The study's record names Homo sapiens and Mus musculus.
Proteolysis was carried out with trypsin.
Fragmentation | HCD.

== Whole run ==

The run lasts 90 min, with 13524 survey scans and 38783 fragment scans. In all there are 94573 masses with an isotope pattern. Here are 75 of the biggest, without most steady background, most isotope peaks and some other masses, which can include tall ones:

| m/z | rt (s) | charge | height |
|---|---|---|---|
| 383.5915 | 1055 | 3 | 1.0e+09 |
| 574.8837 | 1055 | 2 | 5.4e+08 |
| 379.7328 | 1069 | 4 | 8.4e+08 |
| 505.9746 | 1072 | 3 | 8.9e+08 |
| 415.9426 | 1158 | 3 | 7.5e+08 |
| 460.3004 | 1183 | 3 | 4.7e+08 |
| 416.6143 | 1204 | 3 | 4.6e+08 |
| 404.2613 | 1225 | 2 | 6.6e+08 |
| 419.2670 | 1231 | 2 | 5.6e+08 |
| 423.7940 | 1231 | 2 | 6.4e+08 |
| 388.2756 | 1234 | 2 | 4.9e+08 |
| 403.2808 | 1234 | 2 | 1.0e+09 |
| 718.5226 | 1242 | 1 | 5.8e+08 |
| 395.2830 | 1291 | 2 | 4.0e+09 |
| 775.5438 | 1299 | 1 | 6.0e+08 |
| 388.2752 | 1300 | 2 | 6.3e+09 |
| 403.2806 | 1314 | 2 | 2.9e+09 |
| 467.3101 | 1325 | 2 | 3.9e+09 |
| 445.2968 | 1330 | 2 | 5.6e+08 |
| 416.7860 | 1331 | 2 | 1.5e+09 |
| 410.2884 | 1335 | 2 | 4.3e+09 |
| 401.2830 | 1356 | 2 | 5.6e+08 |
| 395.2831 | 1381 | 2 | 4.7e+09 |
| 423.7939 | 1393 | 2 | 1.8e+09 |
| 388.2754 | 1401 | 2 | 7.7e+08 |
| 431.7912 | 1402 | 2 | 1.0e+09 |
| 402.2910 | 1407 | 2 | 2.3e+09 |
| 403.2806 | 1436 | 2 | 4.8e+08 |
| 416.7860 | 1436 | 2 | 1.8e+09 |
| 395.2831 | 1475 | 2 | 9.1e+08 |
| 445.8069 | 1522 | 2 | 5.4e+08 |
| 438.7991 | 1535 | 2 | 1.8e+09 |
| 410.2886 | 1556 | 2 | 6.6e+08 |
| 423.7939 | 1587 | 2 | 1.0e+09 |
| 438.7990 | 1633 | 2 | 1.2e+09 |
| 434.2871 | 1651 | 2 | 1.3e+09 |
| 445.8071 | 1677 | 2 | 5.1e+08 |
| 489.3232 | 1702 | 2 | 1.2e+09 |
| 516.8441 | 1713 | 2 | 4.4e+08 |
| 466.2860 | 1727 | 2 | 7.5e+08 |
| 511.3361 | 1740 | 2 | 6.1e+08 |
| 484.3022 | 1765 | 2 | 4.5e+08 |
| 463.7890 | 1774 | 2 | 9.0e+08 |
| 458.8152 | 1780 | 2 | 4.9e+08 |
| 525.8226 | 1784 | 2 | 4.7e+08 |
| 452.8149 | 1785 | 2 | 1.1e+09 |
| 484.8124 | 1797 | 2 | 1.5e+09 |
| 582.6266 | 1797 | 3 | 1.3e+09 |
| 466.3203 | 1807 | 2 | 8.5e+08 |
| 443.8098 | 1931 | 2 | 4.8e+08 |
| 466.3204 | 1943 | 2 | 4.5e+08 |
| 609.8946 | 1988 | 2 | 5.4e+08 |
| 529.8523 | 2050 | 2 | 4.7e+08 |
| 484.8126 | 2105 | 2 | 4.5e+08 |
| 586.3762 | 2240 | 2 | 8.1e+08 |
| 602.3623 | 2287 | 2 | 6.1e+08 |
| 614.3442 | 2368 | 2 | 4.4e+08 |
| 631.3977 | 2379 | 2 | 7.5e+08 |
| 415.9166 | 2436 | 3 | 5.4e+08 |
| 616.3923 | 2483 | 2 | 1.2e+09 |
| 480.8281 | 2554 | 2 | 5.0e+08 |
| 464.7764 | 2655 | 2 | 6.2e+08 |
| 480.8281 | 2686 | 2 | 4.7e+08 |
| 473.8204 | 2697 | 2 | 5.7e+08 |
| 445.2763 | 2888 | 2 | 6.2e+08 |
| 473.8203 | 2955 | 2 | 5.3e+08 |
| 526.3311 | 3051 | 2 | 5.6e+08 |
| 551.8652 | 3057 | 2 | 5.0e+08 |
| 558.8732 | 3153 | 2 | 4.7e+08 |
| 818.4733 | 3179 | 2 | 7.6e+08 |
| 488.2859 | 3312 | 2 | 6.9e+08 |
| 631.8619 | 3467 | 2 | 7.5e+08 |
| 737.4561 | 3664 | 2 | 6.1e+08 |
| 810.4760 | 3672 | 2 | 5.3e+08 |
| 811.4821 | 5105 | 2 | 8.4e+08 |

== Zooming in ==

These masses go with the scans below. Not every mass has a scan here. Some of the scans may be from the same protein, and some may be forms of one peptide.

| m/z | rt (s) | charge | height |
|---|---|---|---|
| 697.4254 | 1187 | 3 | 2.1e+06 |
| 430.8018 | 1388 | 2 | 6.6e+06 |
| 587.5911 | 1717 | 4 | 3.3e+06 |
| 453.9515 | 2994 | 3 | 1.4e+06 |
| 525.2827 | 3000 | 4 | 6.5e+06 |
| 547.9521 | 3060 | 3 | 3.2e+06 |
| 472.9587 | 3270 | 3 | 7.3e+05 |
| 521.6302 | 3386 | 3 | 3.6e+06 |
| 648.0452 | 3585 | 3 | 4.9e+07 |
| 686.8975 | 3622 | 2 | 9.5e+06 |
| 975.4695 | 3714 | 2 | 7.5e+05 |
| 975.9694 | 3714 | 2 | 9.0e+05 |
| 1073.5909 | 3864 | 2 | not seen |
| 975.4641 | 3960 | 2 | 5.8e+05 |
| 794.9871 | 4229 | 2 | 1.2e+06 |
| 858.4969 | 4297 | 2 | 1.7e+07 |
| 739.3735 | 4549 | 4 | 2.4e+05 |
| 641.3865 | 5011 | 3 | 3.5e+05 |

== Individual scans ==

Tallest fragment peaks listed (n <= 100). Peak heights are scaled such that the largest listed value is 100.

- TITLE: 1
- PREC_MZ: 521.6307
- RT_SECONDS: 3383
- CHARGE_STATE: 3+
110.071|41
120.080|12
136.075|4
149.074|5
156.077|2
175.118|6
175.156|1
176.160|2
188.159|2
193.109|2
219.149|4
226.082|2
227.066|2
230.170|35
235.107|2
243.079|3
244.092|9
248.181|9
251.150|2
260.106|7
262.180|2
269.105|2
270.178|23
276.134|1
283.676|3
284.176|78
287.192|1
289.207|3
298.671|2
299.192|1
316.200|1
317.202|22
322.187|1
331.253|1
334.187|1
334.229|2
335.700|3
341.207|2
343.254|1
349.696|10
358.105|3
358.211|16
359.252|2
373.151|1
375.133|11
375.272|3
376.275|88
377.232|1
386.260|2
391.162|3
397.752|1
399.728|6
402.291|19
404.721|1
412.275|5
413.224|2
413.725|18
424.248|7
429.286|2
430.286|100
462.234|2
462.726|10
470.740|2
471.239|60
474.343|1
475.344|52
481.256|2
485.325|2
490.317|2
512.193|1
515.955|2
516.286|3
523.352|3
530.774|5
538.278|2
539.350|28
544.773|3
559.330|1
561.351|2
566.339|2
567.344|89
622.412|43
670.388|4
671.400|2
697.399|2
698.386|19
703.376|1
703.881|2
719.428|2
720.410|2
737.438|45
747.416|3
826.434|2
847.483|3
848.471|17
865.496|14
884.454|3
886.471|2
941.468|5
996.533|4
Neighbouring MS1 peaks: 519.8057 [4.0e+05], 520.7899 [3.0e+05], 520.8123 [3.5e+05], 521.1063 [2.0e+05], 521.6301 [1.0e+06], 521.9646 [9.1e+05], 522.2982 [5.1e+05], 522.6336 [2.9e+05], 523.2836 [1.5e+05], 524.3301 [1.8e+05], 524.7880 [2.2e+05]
Assigned peaks:
mz,ion
376.275,y(1) +K(tmt)
475.344,y(2) +V
622.412,y(3) +F
737.438,y(4) +D
865.496,y(5) +Q
996.533,y(6) +M
317.202,b(1) +(tmt)-S
430.286,b(2) +L
567.344,b(3) +H
284.176,b(3)^2+
698.386,b(4) +M
349.696,b(4)^2+
413.725,b(5)^2+ +Q
941.468,b(6) +D
471.239,b(6)^2+
544.773,b(7)^2+ +F
359.252,y(1)-NH3
719.428,y(4)-H2O
720.410,y(4)-NH3
847.483,y(5)-H2O
848.471,y(5)-NH3
424.248,y(5)-H2O^2+
412.275,b(2)-H2O
404.721,b(5)-H2O^2+
462.234,b(6)-H2O^2+
462.726,b(6)-NH3^2+
289.207,a(1)
402.291,a(2)
539.350,a(3)
670.388,a(4)
515.955,prec-NH3^3+
244.092,int QD
251.150,int LH
260.106,int MQ
269.105,int HM
375.133,int MQD
391.162,int QDF
512.193,int HMQD
110.071,imm H
120.080,imm F
230.170,intact tag
516.286,prec-NH3^3+ 13C
Peptide candidates:
1. (tmt)-SLHMQDFVK(tmt) (almost certain, 99%)
Protein: Prenylcysteine oxidase 1-like (Pcyox1l, Q8C7K6)

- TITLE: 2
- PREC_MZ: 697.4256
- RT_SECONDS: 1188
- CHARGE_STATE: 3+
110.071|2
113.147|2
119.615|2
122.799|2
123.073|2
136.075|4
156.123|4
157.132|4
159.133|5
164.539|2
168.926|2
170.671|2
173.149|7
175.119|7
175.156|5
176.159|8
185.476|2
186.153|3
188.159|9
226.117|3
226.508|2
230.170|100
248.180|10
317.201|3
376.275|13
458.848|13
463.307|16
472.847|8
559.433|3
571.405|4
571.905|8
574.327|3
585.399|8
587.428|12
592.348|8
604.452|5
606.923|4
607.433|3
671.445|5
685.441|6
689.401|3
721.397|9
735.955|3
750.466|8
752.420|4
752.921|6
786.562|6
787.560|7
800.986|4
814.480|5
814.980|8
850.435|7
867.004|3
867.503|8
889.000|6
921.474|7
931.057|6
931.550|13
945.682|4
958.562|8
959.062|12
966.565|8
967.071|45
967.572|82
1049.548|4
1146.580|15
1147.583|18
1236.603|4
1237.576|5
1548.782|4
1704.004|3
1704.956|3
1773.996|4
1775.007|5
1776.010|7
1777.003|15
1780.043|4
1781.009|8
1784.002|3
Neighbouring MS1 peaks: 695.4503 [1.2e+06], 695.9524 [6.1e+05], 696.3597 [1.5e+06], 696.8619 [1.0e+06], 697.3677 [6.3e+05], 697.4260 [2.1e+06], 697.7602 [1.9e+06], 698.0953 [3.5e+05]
Assigned peaks:
mz,ion
376.275,y(1) +K(tmt)
463.307,y(2) +S
592.348,y(3) +E
721.397,y(4) +E
850.435,y(5) +E
921.474,y(6) +A
1049.548,y(7) +Q
1146.580,y(8) +P
752.420,y(9)^2+ +K(tmt)
587.428,b(1) +(tmt)-K(tmt)
472.847,b(2)^2+ +K(tmt)
585.399,b(4)^2+ +PQ
685.441,b(6)^2+ +AE
814.480,b(8)^2+ +EE
559.433,a(1)
230.170,intact tag
752.921,y(9)^2+ 13C
814.980,b(8)^2+ 13C
1147.583,y(8) 13C
Peptide candidates:
1. (tmt)-K(tmt)K(tmt)PQAEEESK(tmt) (almost certain, 99%)
Protein: Biorientation of chromosomes in cell division protein 1-like 1 (Bod1l, E9Q6J5)

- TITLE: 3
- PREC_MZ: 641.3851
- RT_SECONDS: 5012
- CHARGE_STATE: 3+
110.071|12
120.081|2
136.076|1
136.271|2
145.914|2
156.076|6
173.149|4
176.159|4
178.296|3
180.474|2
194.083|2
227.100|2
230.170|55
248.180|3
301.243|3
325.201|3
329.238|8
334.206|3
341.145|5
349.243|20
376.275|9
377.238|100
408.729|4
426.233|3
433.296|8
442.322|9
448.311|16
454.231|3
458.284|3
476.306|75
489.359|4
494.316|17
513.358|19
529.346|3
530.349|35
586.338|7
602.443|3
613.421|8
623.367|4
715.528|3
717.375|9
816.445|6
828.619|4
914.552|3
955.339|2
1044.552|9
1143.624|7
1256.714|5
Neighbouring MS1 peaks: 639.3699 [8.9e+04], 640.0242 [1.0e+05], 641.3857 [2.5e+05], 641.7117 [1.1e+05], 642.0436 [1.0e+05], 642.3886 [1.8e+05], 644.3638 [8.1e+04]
Assigned peaks: nothing assigned
Peptide candidates: unassigned

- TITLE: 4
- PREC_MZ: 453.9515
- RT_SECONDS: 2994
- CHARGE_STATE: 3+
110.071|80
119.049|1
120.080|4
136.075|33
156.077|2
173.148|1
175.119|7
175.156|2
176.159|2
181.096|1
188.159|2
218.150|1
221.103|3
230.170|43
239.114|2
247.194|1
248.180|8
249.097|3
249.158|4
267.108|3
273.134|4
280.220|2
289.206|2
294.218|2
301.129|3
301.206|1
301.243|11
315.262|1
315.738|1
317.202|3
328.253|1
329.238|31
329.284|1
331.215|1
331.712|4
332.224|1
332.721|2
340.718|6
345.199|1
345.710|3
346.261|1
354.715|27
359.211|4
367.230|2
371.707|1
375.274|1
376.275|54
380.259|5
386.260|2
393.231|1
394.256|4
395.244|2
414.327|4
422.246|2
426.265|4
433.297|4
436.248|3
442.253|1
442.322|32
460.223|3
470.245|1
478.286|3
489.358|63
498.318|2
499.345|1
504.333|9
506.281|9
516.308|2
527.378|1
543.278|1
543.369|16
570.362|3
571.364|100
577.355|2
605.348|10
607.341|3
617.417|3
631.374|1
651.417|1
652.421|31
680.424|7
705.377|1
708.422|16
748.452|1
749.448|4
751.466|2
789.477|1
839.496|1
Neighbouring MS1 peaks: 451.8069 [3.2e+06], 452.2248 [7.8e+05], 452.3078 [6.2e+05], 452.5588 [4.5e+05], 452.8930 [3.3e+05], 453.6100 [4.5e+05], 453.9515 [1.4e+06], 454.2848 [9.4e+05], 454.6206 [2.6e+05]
Assigned peaks:
mz,ion
376.275,y(1) +K(tmt)
489.358,y(2) +L
652.421,y(3) +Y
789.477,y(4) +H
395.244,y(4)^2+
516.308,y(6)^2+ +IE
329.238,b(1) +(tmt)-V
442.322,b(2) +I
571.364,b(3) +E
708.422,b(4) +H
354.715,b(4)^2+
436.248,b(5)^2+ +Y
345.710,b(4)-H2O^2+
301.243,a(1)
414.327,a(2)
543.369,a(3)
680.424,prec^2+
239.114,int EH-CO
249.097,int EH-H2O
267.108,int EH
273.134,int HY-CO
301.129,int HY
110.071,imm H
136.075,imm Y
230.170,intact tag
Peptide candidates:
1. (tmt)-VIEHYLK(tmt) (almost certain, 99%)
Protein: FERM domain-containing protein 4B (Frmd4b, Q920B0)

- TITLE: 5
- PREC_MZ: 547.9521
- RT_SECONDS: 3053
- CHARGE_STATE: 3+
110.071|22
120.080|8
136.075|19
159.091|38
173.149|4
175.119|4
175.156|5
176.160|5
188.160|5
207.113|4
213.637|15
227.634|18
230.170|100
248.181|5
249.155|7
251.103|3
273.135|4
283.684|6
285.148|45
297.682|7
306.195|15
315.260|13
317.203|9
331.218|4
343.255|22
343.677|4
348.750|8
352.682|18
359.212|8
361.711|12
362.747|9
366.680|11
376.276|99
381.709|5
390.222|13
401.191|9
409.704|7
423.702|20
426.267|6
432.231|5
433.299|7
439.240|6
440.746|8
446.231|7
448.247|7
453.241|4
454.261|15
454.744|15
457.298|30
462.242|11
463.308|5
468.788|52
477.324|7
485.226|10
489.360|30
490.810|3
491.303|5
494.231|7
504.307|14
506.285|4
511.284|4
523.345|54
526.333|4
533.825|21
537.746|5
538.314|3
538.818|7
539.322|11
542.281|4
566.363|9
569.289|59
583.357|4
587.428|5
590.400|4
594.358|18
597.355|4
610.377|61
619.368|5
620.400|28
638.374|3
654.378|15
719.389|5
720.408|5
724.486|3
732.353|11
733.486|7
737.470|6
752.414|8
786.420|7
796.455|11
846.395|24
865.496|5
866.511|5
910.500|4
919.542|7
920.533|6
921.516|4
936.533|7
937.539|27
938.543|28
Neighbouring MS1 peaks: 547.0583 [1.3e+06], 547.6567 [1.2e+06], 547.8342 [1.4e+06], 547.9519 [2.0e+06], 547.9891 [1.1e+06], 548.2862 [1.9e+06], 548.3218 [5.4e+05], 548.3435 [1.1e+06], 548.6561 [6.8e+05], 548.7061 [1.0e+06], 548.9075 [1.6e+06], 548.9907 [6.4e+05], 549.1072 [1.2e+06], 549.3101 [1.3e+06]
Assigned peaks:
mz,ion
376.276,y(1) +K(tmt)
523.345,y(2) +F
610.377,y(3) +S
796.455,y(4) +W
910.500,y(5) +N
317.203,b(1) +(tmt)-S
454.261,b(2) +H
227.634,b(2)^2+
569.289,b(3) +D
285.148,b(3)^2+
732.353,b(4) +Y
366.680,b(4)^2+
846.395,b(5) +N
423.702,b(5)^2+
390.222,y(4)-NH3^2+
426.267,a(2)
542.281,prec-NH3^3+
110.071,imm H
120.080,imm F
136.075,imm Y
159.091,imm W
230.170,intact tag
Peptide candidates:
1. (tmt)-SHDYNWSFK(tmt) (almost certain, 99%)
Protein: Serine palmitoyltransferase 2 (Sptlc2, P97363)

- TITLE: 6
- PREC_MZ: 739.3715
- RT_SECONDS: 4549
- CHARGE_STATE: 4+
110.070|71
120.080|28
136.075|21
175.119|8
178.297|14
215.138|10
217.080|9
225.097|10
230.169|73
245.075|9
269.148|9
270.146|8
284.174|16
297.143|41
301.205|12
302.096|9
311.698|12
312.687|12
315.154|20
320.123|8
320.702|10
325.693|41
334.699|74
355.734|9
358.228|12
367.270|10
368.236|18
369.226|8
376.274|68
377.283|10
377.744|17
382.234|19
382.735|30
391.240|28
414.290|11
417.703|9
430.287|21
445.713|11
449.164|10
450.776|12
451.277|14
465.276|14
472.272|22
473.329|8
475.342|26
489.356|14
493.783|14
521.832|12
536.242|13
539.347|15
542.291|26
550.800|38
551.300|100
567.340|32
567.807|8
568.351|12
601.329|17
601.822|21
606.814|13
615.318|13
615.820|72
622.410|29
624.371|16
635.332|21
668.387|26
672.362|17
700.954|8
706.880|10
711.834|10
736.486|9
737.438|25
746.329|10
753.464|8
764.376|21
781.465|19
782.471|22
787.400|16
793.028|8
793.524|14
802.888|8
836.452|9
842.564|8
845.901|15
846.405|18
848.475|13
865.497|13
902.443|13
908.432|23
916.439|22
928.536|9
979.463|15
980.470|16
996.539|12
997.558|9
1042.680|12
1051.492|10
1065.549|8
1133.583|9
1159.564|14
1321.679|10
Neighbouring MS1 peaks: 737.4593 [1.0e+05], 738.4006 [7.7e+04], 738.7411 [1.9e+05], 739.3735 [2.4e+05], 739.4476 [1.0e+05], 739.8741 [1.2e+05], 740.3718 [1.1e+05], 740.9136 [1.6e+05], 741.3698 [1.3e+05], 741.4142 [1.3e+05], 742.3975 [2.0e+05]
Relative to scan 1, this peptide measures about 1391.59 Da heavier. Shared peaks include that scan's y(1), y(2), y(3), y(4), y(5) and y(6).
Assigned peaks:
mz,ion
376.274,y(1) +K(tmt)
475.342,y(2) +V
622.410,y(3) +F
737.438,y(4) +D
369.226,y(4)^2+
865.497,y(5) +Q
996.539,y(6) +M
1133.583,y(7) +H
358.228,b(1) +(tmt)-Q
472.272,b(2) +N
635.332,b(3) +Y
764.376,b(4) +E
908.432,b(6) +SG
979.463,b(7) +A
848.475,y(5)-NH3
746.329,b(12)-NH3^2+
802.888,b(13)-NH3^2+
845.901,b(14)-H2O^2+
846.405,b(14)-NH3^2+
902.443,b(15)-H2O^2+
110.070,imm H
120.080,imm F
136.075,imm Y
230.169,intact tag
980.470,b(7) 13C
Peptide candidates:
1. (tmt)-QNYESGAASFHSLSLHMQDFVK(tmt) (highly likely, 90%)
Protein: Prenylcysteine oxidase 1-like (Pcyox1l, Q8C7K6)

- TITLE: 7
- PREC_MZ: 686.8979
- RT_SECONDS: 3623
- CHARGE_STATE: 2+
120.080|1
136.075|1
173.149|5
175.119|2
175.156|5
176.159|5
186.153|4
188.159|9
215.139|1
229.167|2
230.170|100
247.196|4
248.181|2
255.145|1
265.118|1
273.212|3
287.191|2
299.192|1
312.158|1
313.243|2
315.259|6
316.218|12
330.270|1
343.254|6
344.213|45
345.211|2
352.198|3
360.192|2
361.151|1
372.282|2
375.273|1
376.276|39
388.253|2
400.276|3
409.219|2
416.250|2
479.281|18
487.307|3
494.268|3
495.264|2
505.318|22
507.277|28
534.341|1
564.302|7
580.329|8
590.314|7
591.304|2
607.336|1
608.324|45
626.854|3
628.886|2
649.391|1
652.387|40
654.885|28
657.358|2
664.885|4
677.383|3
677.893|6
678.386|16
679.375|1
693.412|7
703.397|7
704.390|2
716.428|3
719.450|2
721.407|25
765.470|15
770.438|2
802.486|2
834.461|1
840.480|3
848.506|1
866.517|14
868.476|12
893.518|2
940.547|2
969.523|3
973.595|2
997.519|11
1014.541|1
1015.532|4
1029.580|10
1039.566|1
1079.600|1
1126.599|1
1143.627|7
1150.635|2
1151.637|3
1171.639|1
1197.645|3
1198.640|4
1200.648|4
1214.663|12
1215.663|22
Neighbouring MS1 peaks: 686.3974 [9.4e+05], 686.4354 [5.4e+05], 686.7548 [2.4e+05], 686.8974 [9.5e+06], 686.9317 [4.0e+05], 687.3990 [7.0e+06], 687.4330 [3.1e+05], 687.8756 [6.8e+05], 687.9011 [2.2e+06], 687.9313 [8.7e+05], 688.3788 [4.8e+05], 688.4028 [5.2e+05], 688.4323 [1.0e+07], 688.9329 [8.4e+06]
Assigned peaks:
mz,ion
376.276,y(1) +K(tmt)
505.318,y(2) +E
652.387,y(3) +F
765.470,y(4) +I
866.517,y(5) +T
1029.580,y(6) +Y
344.213,b(1) +(tmt)-N
507.277,b(2) +Y
608.324,b(3) +T
721.407,b(4) +I
868.476,b(5) +F
997.519,b(6) +E
487.307,y(2)-H2O
848.506,y(5)-H2O
590.314,b(3)-H2O
703.397,b(4)-H2O
316.218,a(1)
479.281,a(2)
580.329,a(3)
693.412,a(4)
840.480,a(5)
969.523,a(6)
677.893,prec-H2O^2+
678.386,prec-NH3^2+
215.139,int TI
265.118,int YT
120.080,imm F
136.075,imm Y
230.170,intact tag
Peptide candidates:
1. (tmt)-NYTIFEK(tmt) (almost certain, 99%)
Protein: Crooked neck-like protein 1 (Crnkl1, P63154)

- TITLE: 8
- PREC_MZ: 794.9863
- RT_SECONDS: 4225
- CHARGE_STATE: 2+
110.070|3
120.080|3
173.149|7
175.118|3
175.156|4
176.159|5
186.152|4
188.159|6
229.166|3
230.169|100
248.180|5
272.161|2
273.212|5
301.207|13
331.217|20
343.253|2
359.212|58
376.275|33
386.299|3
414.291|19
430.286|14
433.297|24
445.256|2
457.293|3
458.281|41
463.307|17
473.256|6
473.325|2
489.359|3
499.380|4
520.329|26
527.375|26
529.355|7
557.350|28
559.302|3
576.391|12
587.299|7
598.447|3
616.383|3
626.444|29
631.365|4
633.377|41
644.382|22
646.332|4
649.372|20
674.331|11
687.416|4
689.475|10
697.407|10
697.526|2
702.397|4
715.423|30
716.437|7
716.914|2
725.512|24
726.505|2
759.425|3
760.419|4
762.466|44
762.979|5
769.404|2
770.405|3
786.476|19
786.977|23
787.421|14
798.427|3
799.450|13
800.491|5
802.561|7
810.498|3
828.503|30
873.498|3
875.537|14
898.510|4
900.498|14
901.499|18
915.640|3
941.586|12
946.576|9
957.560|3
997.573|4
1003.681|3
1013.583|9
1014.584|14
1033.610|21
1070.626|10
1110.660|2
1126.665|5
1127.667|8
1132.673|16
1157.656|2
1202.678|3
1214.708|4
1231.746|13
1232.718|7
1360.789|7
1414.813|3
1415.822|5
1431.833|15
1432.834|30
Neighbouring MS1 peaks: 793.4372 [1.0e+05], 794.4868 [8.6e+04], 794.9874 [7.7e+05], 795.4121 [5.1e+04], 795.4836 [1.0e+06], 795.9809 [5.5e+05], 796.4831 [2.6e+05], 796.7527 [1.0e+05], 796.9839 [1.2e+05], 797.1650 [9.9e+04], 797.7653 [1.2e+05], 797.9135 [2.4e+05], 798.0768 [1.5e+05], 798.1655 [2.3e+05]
Assigned peaks:
mz,ion
376.275,y(1) +K(tmt)
463.307,y(2) +S
576.391,y(3) +L
689.475,y(4) +L
802.561,y(5) +L
915.640,y(6) +L
359.212,b(1) +(tmt)-E
473.256,b(2) +N
587.299,b(3) +N
674.331,b(4) +S
787.421,b(5) +L
900.498,b(6) +L
1013.583,b(7) +L
1126.665,b(8) +L
769.404,b(5)-H2O
331.217,a(1)
445.256,a(2)
559.302,a(3)
646.332,a(4)
759.425,a(5)
786.476,prec-NH3^2+
230.169,intact tag
786.977,prec-NH3^2+ 13C
Peptide candidates:
1. (tmt)-ENNSLLLLSK(tmt) (almost certain, 99%)
Protein: Biorientation of chromosomes in cell division protein 1-like 1 (Bod1l, E9Q6J5)
Further peaks fit a co-eluting peptide: (tmt)-EVVSAIIESGK(tmt)/2 at m/z 795.48, with y(2) 433.297, b(2) 458.281, y(3) 520.329, b(3) 557.350, b(4) 644.382, y(4) 649.372, b(5) 715.423, b(6) 828.503, y(6) 875.537, b(7) 941.586, y(7) 946.576, y(8) 1033.610, b(8) 1070.626, y(9) 1132.673, b(9) 1157.656, y(10) 1231.746

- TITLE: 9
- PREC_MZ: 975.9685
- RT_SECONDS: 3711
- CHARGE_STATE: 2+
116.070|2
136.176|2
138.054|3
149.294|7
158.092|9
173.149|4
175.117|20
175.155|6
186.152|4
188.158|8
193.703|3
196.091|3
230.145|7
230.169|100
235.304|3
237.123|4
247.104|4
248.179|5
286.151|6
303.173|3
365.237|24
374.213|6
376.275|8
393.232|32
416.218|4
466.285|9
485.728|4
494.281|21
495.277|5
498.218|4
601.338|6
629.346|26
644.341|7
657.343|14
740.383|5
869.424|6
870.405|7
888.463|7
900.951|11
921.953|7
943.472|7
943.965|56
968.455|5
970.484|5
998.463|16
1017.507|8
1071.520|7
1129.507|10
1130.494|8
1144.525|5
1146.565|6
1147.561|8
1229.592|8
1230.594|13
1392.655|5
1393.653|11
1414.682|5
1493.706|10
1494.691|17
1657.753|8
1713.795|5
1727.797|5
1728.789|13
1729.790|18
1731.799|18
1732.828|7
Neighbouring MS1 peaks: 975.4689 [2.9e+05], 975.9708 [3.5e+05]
Assigned peaks:
mz,ion
175.117,y(1) +R
303.173,y(3) +GA
374.213,y(4) +A
644.341,y(7) +GNV
888.463,y(9) +ML
1017.507,y(10) +E
1146.565,y(11) +E
393.232,b(1) +(tmt)-Y
494.281,b(2) +T
657.343,b(3) +Y
158.092,y(1)-NH3
286.151,y(3)-NH3
1129.507,y(11)-NH3
1229.592,y(12)-CH4SO
1392.655,y(13)-CH4SO
1493.706,y(14)-CH4SO
740.383,b(4)-CH4SO
869.424,b(5)-CH4SO
998.463,b(6)-CH4SO
365.237,a(1)
466.285,a(2)
629.346,a(3)
230.169,intact tag
1147.561,y(11) 13C
1230.594,y(12)-CH4SO 13C
1393.653,y(13)-CH4SO 13C
Peptide candidates:
1. (tmt)-YTYM(ox)EEMLGNVAGAR with an M+1 precursor (almost certain, 99%)
Protein: Crooked neck-like protein 1 (Crnkl1, P63154)

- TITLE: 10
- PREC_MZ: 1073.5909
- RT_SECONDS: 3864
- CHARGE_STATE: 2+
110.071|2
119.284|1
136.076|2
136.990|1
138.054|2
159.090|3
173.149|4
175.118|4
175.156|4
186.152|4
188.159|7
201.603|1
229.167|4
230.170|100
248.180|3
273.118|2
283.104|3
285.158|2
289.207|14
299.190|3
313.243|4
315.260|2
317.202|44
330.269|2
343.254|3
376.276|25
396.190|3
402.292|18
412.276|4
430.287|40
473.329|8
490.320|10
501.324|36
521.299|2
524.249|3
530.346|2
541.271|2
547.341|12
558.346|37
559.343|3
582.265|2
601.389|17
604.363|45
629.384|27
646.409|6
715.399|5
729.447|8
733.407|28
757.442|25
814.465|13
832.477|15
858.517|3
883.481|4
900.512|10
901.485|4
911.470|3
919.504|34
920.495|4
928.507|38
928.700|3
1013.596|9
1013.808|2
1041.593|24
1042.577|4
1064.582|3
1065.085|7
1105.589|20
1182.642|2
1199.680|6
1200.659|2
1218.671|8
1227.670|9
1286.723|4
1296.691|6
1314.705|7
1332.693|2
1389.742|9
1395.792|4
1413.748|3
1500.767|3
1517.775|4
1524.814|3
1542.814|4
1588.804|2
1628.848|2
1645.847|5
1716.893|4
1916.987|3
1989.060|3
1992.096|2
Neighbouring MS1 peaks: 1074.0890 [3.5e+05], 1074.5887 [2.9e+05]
Assigned peaks:
mz,ion
376.276,y(1) +K(tmt)
490.320,y(2) +N
547.341,y(3) +G
604.363,y(4) +G
733.407,y(5) +E
832.477,y(6) +V
919.504,y(7) +S
1105.589,y(8) +W
1218.671,y(9) +L
1389.742,y(11) +GN
1645.847,y(14) +GAQ
1716.893,y(15) +A
317.202,b(1) +(tmt)-S
430.287,b(2) +L
501.324,b(3) +A
558.346,b(4) +G
629.384,b(5) +A
757.442,b(6) +Q
814.465,b(7) +G
928.507,b(8) +N
1041.593,b(9) +L
1227.670,b(10) +W
1314.705,b(11) +S
1542.814,b(13) +VE
715.399,y(5)-H2O
1200.659,y(9)-H2O
1500.767,y(12)-NH3
412.276,b(2)-H2O
1296.691,b(11)-H2O
1524.814,b(13)-H2O
289.207,a(1)
402.292,a(2)
473.329,a(3)
601.389,a(5)
729.447,a(6)
900.512,a(8)
1013.596,a(9)
1199.680,a(10)
1064.582,prec-H2O^2+
1065.085,prec-NH3^2+
285.158,int GNL
159.090,imm W
230.170,intact tag
Peptide candidates:
1. (tmt)-SLAGAQGNLWSVEGGNK(tmt) (almost certain, 99%)
Protein: Prenylcysteine oxidase 1-like (Pcyox1l, Q8C7K6)

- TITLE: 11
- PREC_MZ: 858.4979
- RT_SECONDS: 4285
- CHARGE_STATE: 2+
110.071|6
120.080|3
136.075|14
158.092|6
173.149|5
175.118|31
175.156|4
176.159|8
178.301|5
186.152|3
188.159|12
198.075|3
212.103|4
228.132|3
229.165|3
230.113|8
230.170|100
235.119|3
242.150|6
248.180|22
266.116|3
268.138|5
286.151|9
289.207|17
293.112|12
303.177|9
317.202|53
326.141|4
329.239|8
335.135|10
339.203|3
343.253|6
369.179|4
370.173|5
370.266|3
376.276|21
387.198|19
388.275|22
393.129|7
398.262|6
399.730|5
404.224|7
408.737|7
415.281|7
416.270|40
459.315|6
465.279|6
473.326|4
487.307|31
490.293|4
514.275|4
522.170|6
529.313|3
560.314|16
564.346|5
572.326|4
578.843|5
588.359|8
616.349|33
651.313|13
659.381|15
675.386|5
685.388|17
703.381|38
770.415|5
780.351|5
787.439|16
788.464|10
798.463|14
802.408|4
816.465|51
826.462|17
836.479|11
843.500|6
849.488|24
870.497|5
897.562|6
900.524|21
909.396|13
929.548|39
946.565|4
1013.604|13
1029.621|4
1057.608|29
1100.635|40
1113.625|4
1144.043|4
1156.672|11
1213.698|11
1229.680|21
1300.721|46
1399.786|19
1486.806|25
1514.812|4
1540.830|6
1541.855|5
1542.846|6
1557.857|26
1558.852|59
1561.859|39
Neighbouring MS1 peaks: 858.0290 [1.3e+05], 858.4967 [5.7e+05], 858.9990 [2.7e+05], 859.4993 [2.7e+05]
Assigned peaks:
mz,ion
175.118,y(1) +R
303.177,y(2) +Q
404.224,y(3) +T
560.314,y(5) +GV
659.381,y(6) +V
787.439,y(7) +Q
900.524,y(8) +L
1013.604,y(9) +L
1100.635,y(10) +S
1229.680,y(11) +E
1300.721,y(12) +A
1399.786,y(13) +V
317.202,b(1) +(tmt)-S
416.270,b(2) +V
487.307,b(3) +A
616.349,b(4) +E
703.381,b(5) +S
816.465,b(6) +L
929.548,b(7) +L
1057.608,b(8) +Q
1156.672,b(9) +V
1213.698,b(10) +G
158.092,y(1)-NH3
286.151,y(2)-NH3
387.198,y(3)-NH3
770.415,y(7)-NH3
398.262,b(2)-H2O
289.207,a(1)
388.275,a(2)
459.315,a(3)
675.386,a(5)
788.464,a(6)
849.488,prec-H2O^2+
212.103,int TQ-H2O
228.132,int QV
230.113,int TQ
242.150,int LQ
230.170,intact tag
Peptide candidates:
1. (tmt)-SVAESLLQVGVTQR (almost certain, 99%)
Protein: Prenylcysteine oxidase 1-like (Pcyox1l, Q8C7K6)

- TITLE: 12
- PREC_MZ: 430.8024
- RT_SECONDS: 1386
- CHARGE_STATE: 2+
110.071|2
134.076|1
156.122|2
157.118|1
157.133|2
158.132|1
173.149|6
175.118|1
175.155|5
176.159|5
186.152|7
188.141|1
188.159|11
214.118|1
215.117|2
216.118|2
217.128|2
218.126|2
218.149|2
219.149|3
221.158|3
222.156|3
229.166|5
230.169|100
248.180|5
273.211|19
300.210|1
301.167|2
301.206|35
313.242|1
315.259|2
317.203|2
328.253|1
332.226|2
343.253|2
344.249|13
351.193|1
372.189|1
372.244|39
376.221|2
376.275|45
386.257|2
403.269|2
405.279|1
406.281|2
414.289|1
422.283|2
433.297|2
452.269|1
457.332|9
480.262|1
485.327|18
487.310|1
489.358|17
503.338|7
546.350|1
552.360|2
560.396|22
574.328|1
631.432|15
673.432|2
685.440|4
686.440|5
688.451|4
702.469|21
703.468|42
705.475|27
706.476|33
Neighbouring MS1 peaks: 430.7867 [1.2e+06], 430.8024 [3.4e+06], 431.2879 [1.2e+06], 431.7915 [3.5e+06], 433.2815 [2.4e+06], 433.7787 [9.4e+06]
Assigned peaks: nothing assigned
Peptide candidates: unknown

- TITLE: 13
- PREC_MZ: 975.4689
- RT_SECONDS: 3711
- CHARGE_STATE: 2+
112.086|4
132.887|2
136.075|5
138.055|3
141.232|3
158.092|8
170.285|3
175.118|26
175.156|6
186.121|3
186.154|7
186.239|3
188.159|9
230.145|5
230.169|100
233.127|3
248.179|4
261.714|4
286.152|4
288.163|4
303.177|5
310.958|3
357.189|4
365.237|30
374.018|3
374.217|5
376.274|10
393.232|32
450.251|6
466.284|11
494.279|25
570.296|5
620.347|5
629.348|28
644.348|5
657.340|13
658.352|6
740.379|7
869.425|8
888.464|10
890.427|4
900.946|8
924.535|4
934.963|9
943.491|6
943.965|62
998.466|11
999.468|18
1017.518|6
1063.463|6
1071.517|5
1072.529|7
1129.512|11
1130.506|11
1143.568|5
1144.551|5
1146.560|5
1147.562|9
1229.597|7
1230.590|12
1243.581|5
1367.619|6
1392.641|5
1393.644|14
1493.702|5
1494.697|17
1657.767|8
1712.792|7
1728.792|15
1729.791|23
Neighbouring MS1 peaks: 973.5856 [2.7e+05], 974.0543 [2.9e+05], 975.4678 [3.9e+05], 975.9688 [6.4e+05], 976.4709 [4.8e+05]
Assigned peaks:
mz,ion
175.118,y(1) +R
303.177,y(3) +GA
374.217,y(4) +A
644.348,y(7) +GNV
888.464,y(9) +ML
1017.518,y(10) +E
1146.560,y(11) +E
393.232,b(1) +(tmt)-Y
494.279,b(2) +T
657.340,b(3) +Y
158.092,y(1)-NH3
286.152,y(3)-NH3
357.189,y(4)-NH3
570.296,y(6)-NH3
1129.512,y(11)-NH3
1229.597,y(12)-CH4SO
1493.702,y(14)-CH4SO
740.379,b(4)-CH4SO
869.425,b(5)-CH4SO
998.466,b(6)-CH4SO
365.237,a(1)
466.284,a(2)
629.348,a(3)
112.086,imm R-NH3
136.075,imm Y
230.169,intact tag
1130.506,y(11)-NH3 13C
Peptide candidates:
1. (tmt)-YTYM(ox)EEMLGNVAGAR (almost certain, 99%)
Protein: Crooked neck-like protein 1 (Crnkl1, P63154)

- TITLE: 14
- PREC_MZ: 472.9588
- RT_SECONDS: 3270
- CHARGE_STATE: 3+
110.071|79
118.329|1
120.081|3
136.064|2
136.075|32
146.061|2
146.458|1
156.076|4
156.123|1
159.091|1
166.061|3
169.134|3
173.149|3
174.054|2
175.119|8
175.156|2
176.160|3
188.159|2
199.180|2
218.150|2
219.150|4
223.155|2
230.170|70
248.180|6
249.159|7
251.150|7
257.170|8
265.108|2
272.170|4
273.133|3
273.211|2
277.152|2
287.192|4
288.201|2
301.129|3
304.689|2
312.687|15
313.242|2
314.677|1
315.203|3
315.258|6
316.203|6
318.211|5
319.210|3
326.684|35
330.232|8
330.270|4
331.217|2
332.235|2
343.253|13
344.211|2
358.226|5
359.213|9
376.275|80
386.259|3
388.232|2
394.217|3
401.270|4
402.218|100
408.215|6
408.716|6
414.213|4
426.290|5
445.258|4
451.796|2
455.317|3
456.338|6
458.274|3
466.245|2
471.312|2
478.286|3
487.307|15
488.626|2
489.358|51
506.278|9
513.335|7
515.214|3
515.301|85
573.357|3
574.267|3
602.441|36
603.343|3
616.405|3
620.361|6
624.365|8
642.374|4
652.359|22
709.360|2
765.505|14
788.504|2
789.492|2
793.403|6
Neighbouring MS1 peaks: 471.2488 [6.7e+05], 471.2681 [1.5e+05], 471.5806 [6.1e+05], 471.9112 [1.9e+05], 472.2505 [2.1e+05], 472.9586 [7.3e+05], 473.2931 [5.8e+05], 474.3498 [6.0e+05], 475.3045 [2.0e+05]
Assigned peaks:
mz,ion
376.275,y(1) +K(tmt)
489.358,y(2) +I
602.441,y(3) +L
765.505,y(4) +Y
287.192,b(1) +(tmt)-G
402.218,b(2) +D
515.301,b(3) +I
652.359,b(4) +H
326.684,b(4)^2+
408.215,b(5)^2+ +Y
487.307,a(3)
624.365,a(4)
223.155,int IH-CO
249.159,int YL-CO
251.150,int IH
273.133,int HY-CO
277.152,int YL
301.129,int HY
414.213,int IHY
110.071,imm H
136.075,imm Y
230.170,intact tag
408.716,b(5)^2+ 13C
Peptide candidates:
1. (tmt)-GDIHYLIK(tmt) (highly likely, 95%)
Protein: Chromodomain-helicase-DNA-binding protein 5 (Chd5, A2A8L1)

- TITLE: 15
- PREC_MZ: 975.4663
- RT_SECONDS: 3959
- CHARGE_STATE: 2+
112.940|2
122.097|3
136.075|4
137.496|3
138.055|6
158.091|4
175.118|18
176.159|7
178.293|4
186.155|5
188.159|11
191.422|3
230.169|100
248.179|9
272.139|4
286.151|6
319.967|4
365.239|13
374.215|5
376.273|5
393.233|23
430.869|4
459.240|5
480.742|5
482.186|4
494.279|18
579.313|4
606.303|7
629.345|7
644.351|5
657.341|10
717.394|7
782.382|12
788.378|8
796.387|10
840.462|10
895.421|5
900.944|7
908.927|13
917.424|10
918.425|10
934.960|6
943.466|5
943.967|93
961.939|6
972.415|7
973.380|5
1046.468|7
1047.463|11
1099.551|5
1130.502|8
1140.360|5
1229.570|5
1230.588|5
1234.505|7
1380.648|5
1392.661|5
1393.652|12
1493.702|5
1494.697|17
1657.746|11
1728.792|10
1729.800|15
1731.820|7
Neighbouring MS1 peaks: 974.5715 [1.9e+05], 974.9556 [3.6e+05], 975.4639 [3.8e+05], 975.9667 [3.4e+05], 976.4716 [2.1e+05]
Same precursor as scan 13, but 4 min later. A modification may sit on another residue here, which would move the fragments between the two sites. Recurring here: that scan's b(1), b(2), b(3), y(1), y(4) and y(7).
Assigned peaks:
mz,ion
175.118,y(1) +R
374.215,y(4) +AGA
644.351,y(7) +GNV
393.233,b(1) +(tmt)-Y
494.279,b(2) +T
657.341,b(3) +Y
788.378,b(4) +M
917.424,b(5) +E
1046.468,b(6) +E
158.091,y(1)-NH3
286.151,y(3)-NH3
840.462,y(9)-CH4SO
1392.661,y(13)-CH4SO
1493.702,y(14)-CH4SO
365.239,a(1)
629.345,a(3)
943.466,prec-CH4SO^2+
136.075,imm Y
230.169,intact tag
918.425,b(5) 13C
Peptide candidates:
1. (tmt)-YTYMEEM(ox)LGNVAGAR (almost certain, 99%)
Protein: Crooked neck-like protein 1 (Crnkl1, P63154)

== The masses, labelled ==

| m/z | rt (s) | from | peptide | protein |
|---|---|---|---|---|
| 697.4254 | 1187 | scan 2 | (tmt)-K(tmt)K(tmt)PQAEEESK(tmt) | Bod1l |
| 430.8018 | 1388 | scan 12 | unknown | - |
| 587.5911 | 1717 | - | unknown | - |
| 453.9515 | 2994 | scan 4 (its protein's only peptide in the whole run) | (tmt)-VIEHYLK(tmt) | Frmd4b (rests on one peptide) |
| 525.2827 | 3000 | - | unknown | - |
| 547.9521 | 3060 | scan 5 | (tmt)-SHDYNWSFK(tmt) | Sptlc2 |
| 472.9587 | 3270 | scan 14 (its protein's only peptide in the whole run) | (tmt)-GDIHYLIK(tmt) | Chd5 (rests on one peptide) |
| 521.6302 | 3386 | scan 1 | (tmt)-SLHMQDFVK(tmt) | Pcyox1l |
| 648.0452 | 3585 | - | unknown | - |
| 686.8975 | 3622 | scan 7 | (tmt)-NYTIFEK(tmt) | Crnkl1 |
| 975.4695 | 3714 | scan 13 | (tmt)-YTYM(ox)EEMLGNVAGAR | Crnkl1 |
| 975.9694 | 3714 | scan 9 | (tmt)-YTYM(ox)EEMLGNVAGAR with an M+1 precursor | Crnkl1 |
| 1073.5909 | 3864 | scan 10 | (tmt)-SLAGAQGNLWSVEGGNK(tmt) | Pcyox1l |
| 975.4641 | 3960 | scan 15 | (tmt)-YTYMEEM(ox)LGNVAGAR | Crnkl1 |
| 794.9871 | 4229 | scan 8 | (tmt)-ENNSLLLLSK(tmt) | Bod1l |
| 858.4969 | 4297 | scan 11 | (tmt)-SVAESLLQVGVTQR | Pcyox1l |
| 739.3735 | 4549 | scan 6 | (tmt)-QNYESGAASFHSLSLHMQDFVK(tmt) | Pcyox1l |
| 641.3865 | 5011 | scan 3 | unknown | - |

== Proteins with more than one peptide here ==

- Scans 1, 6, 10 and 11: 4 peptides of Prenylcysteine oxidase 1-like (Pcyox1l, Q8C7K6). These scans cover residues 75-96, 190-203 and 231-247 of its 495 residues.
- Scans 2 and 8: 2 peptides of Biorientation of chromosomes in cell division protein 1-like 1 (Bod1l, E9Q6J5). These scans cover residues 294-303 and 587-596 of its 3032 residues.
- Scans 7, 9, 13 and 15: 2 peptides of Crooked neck-like protein 1 (Crnkl1, P63154). These scans cover residues 155-169 and 293-299 of its 690 residues.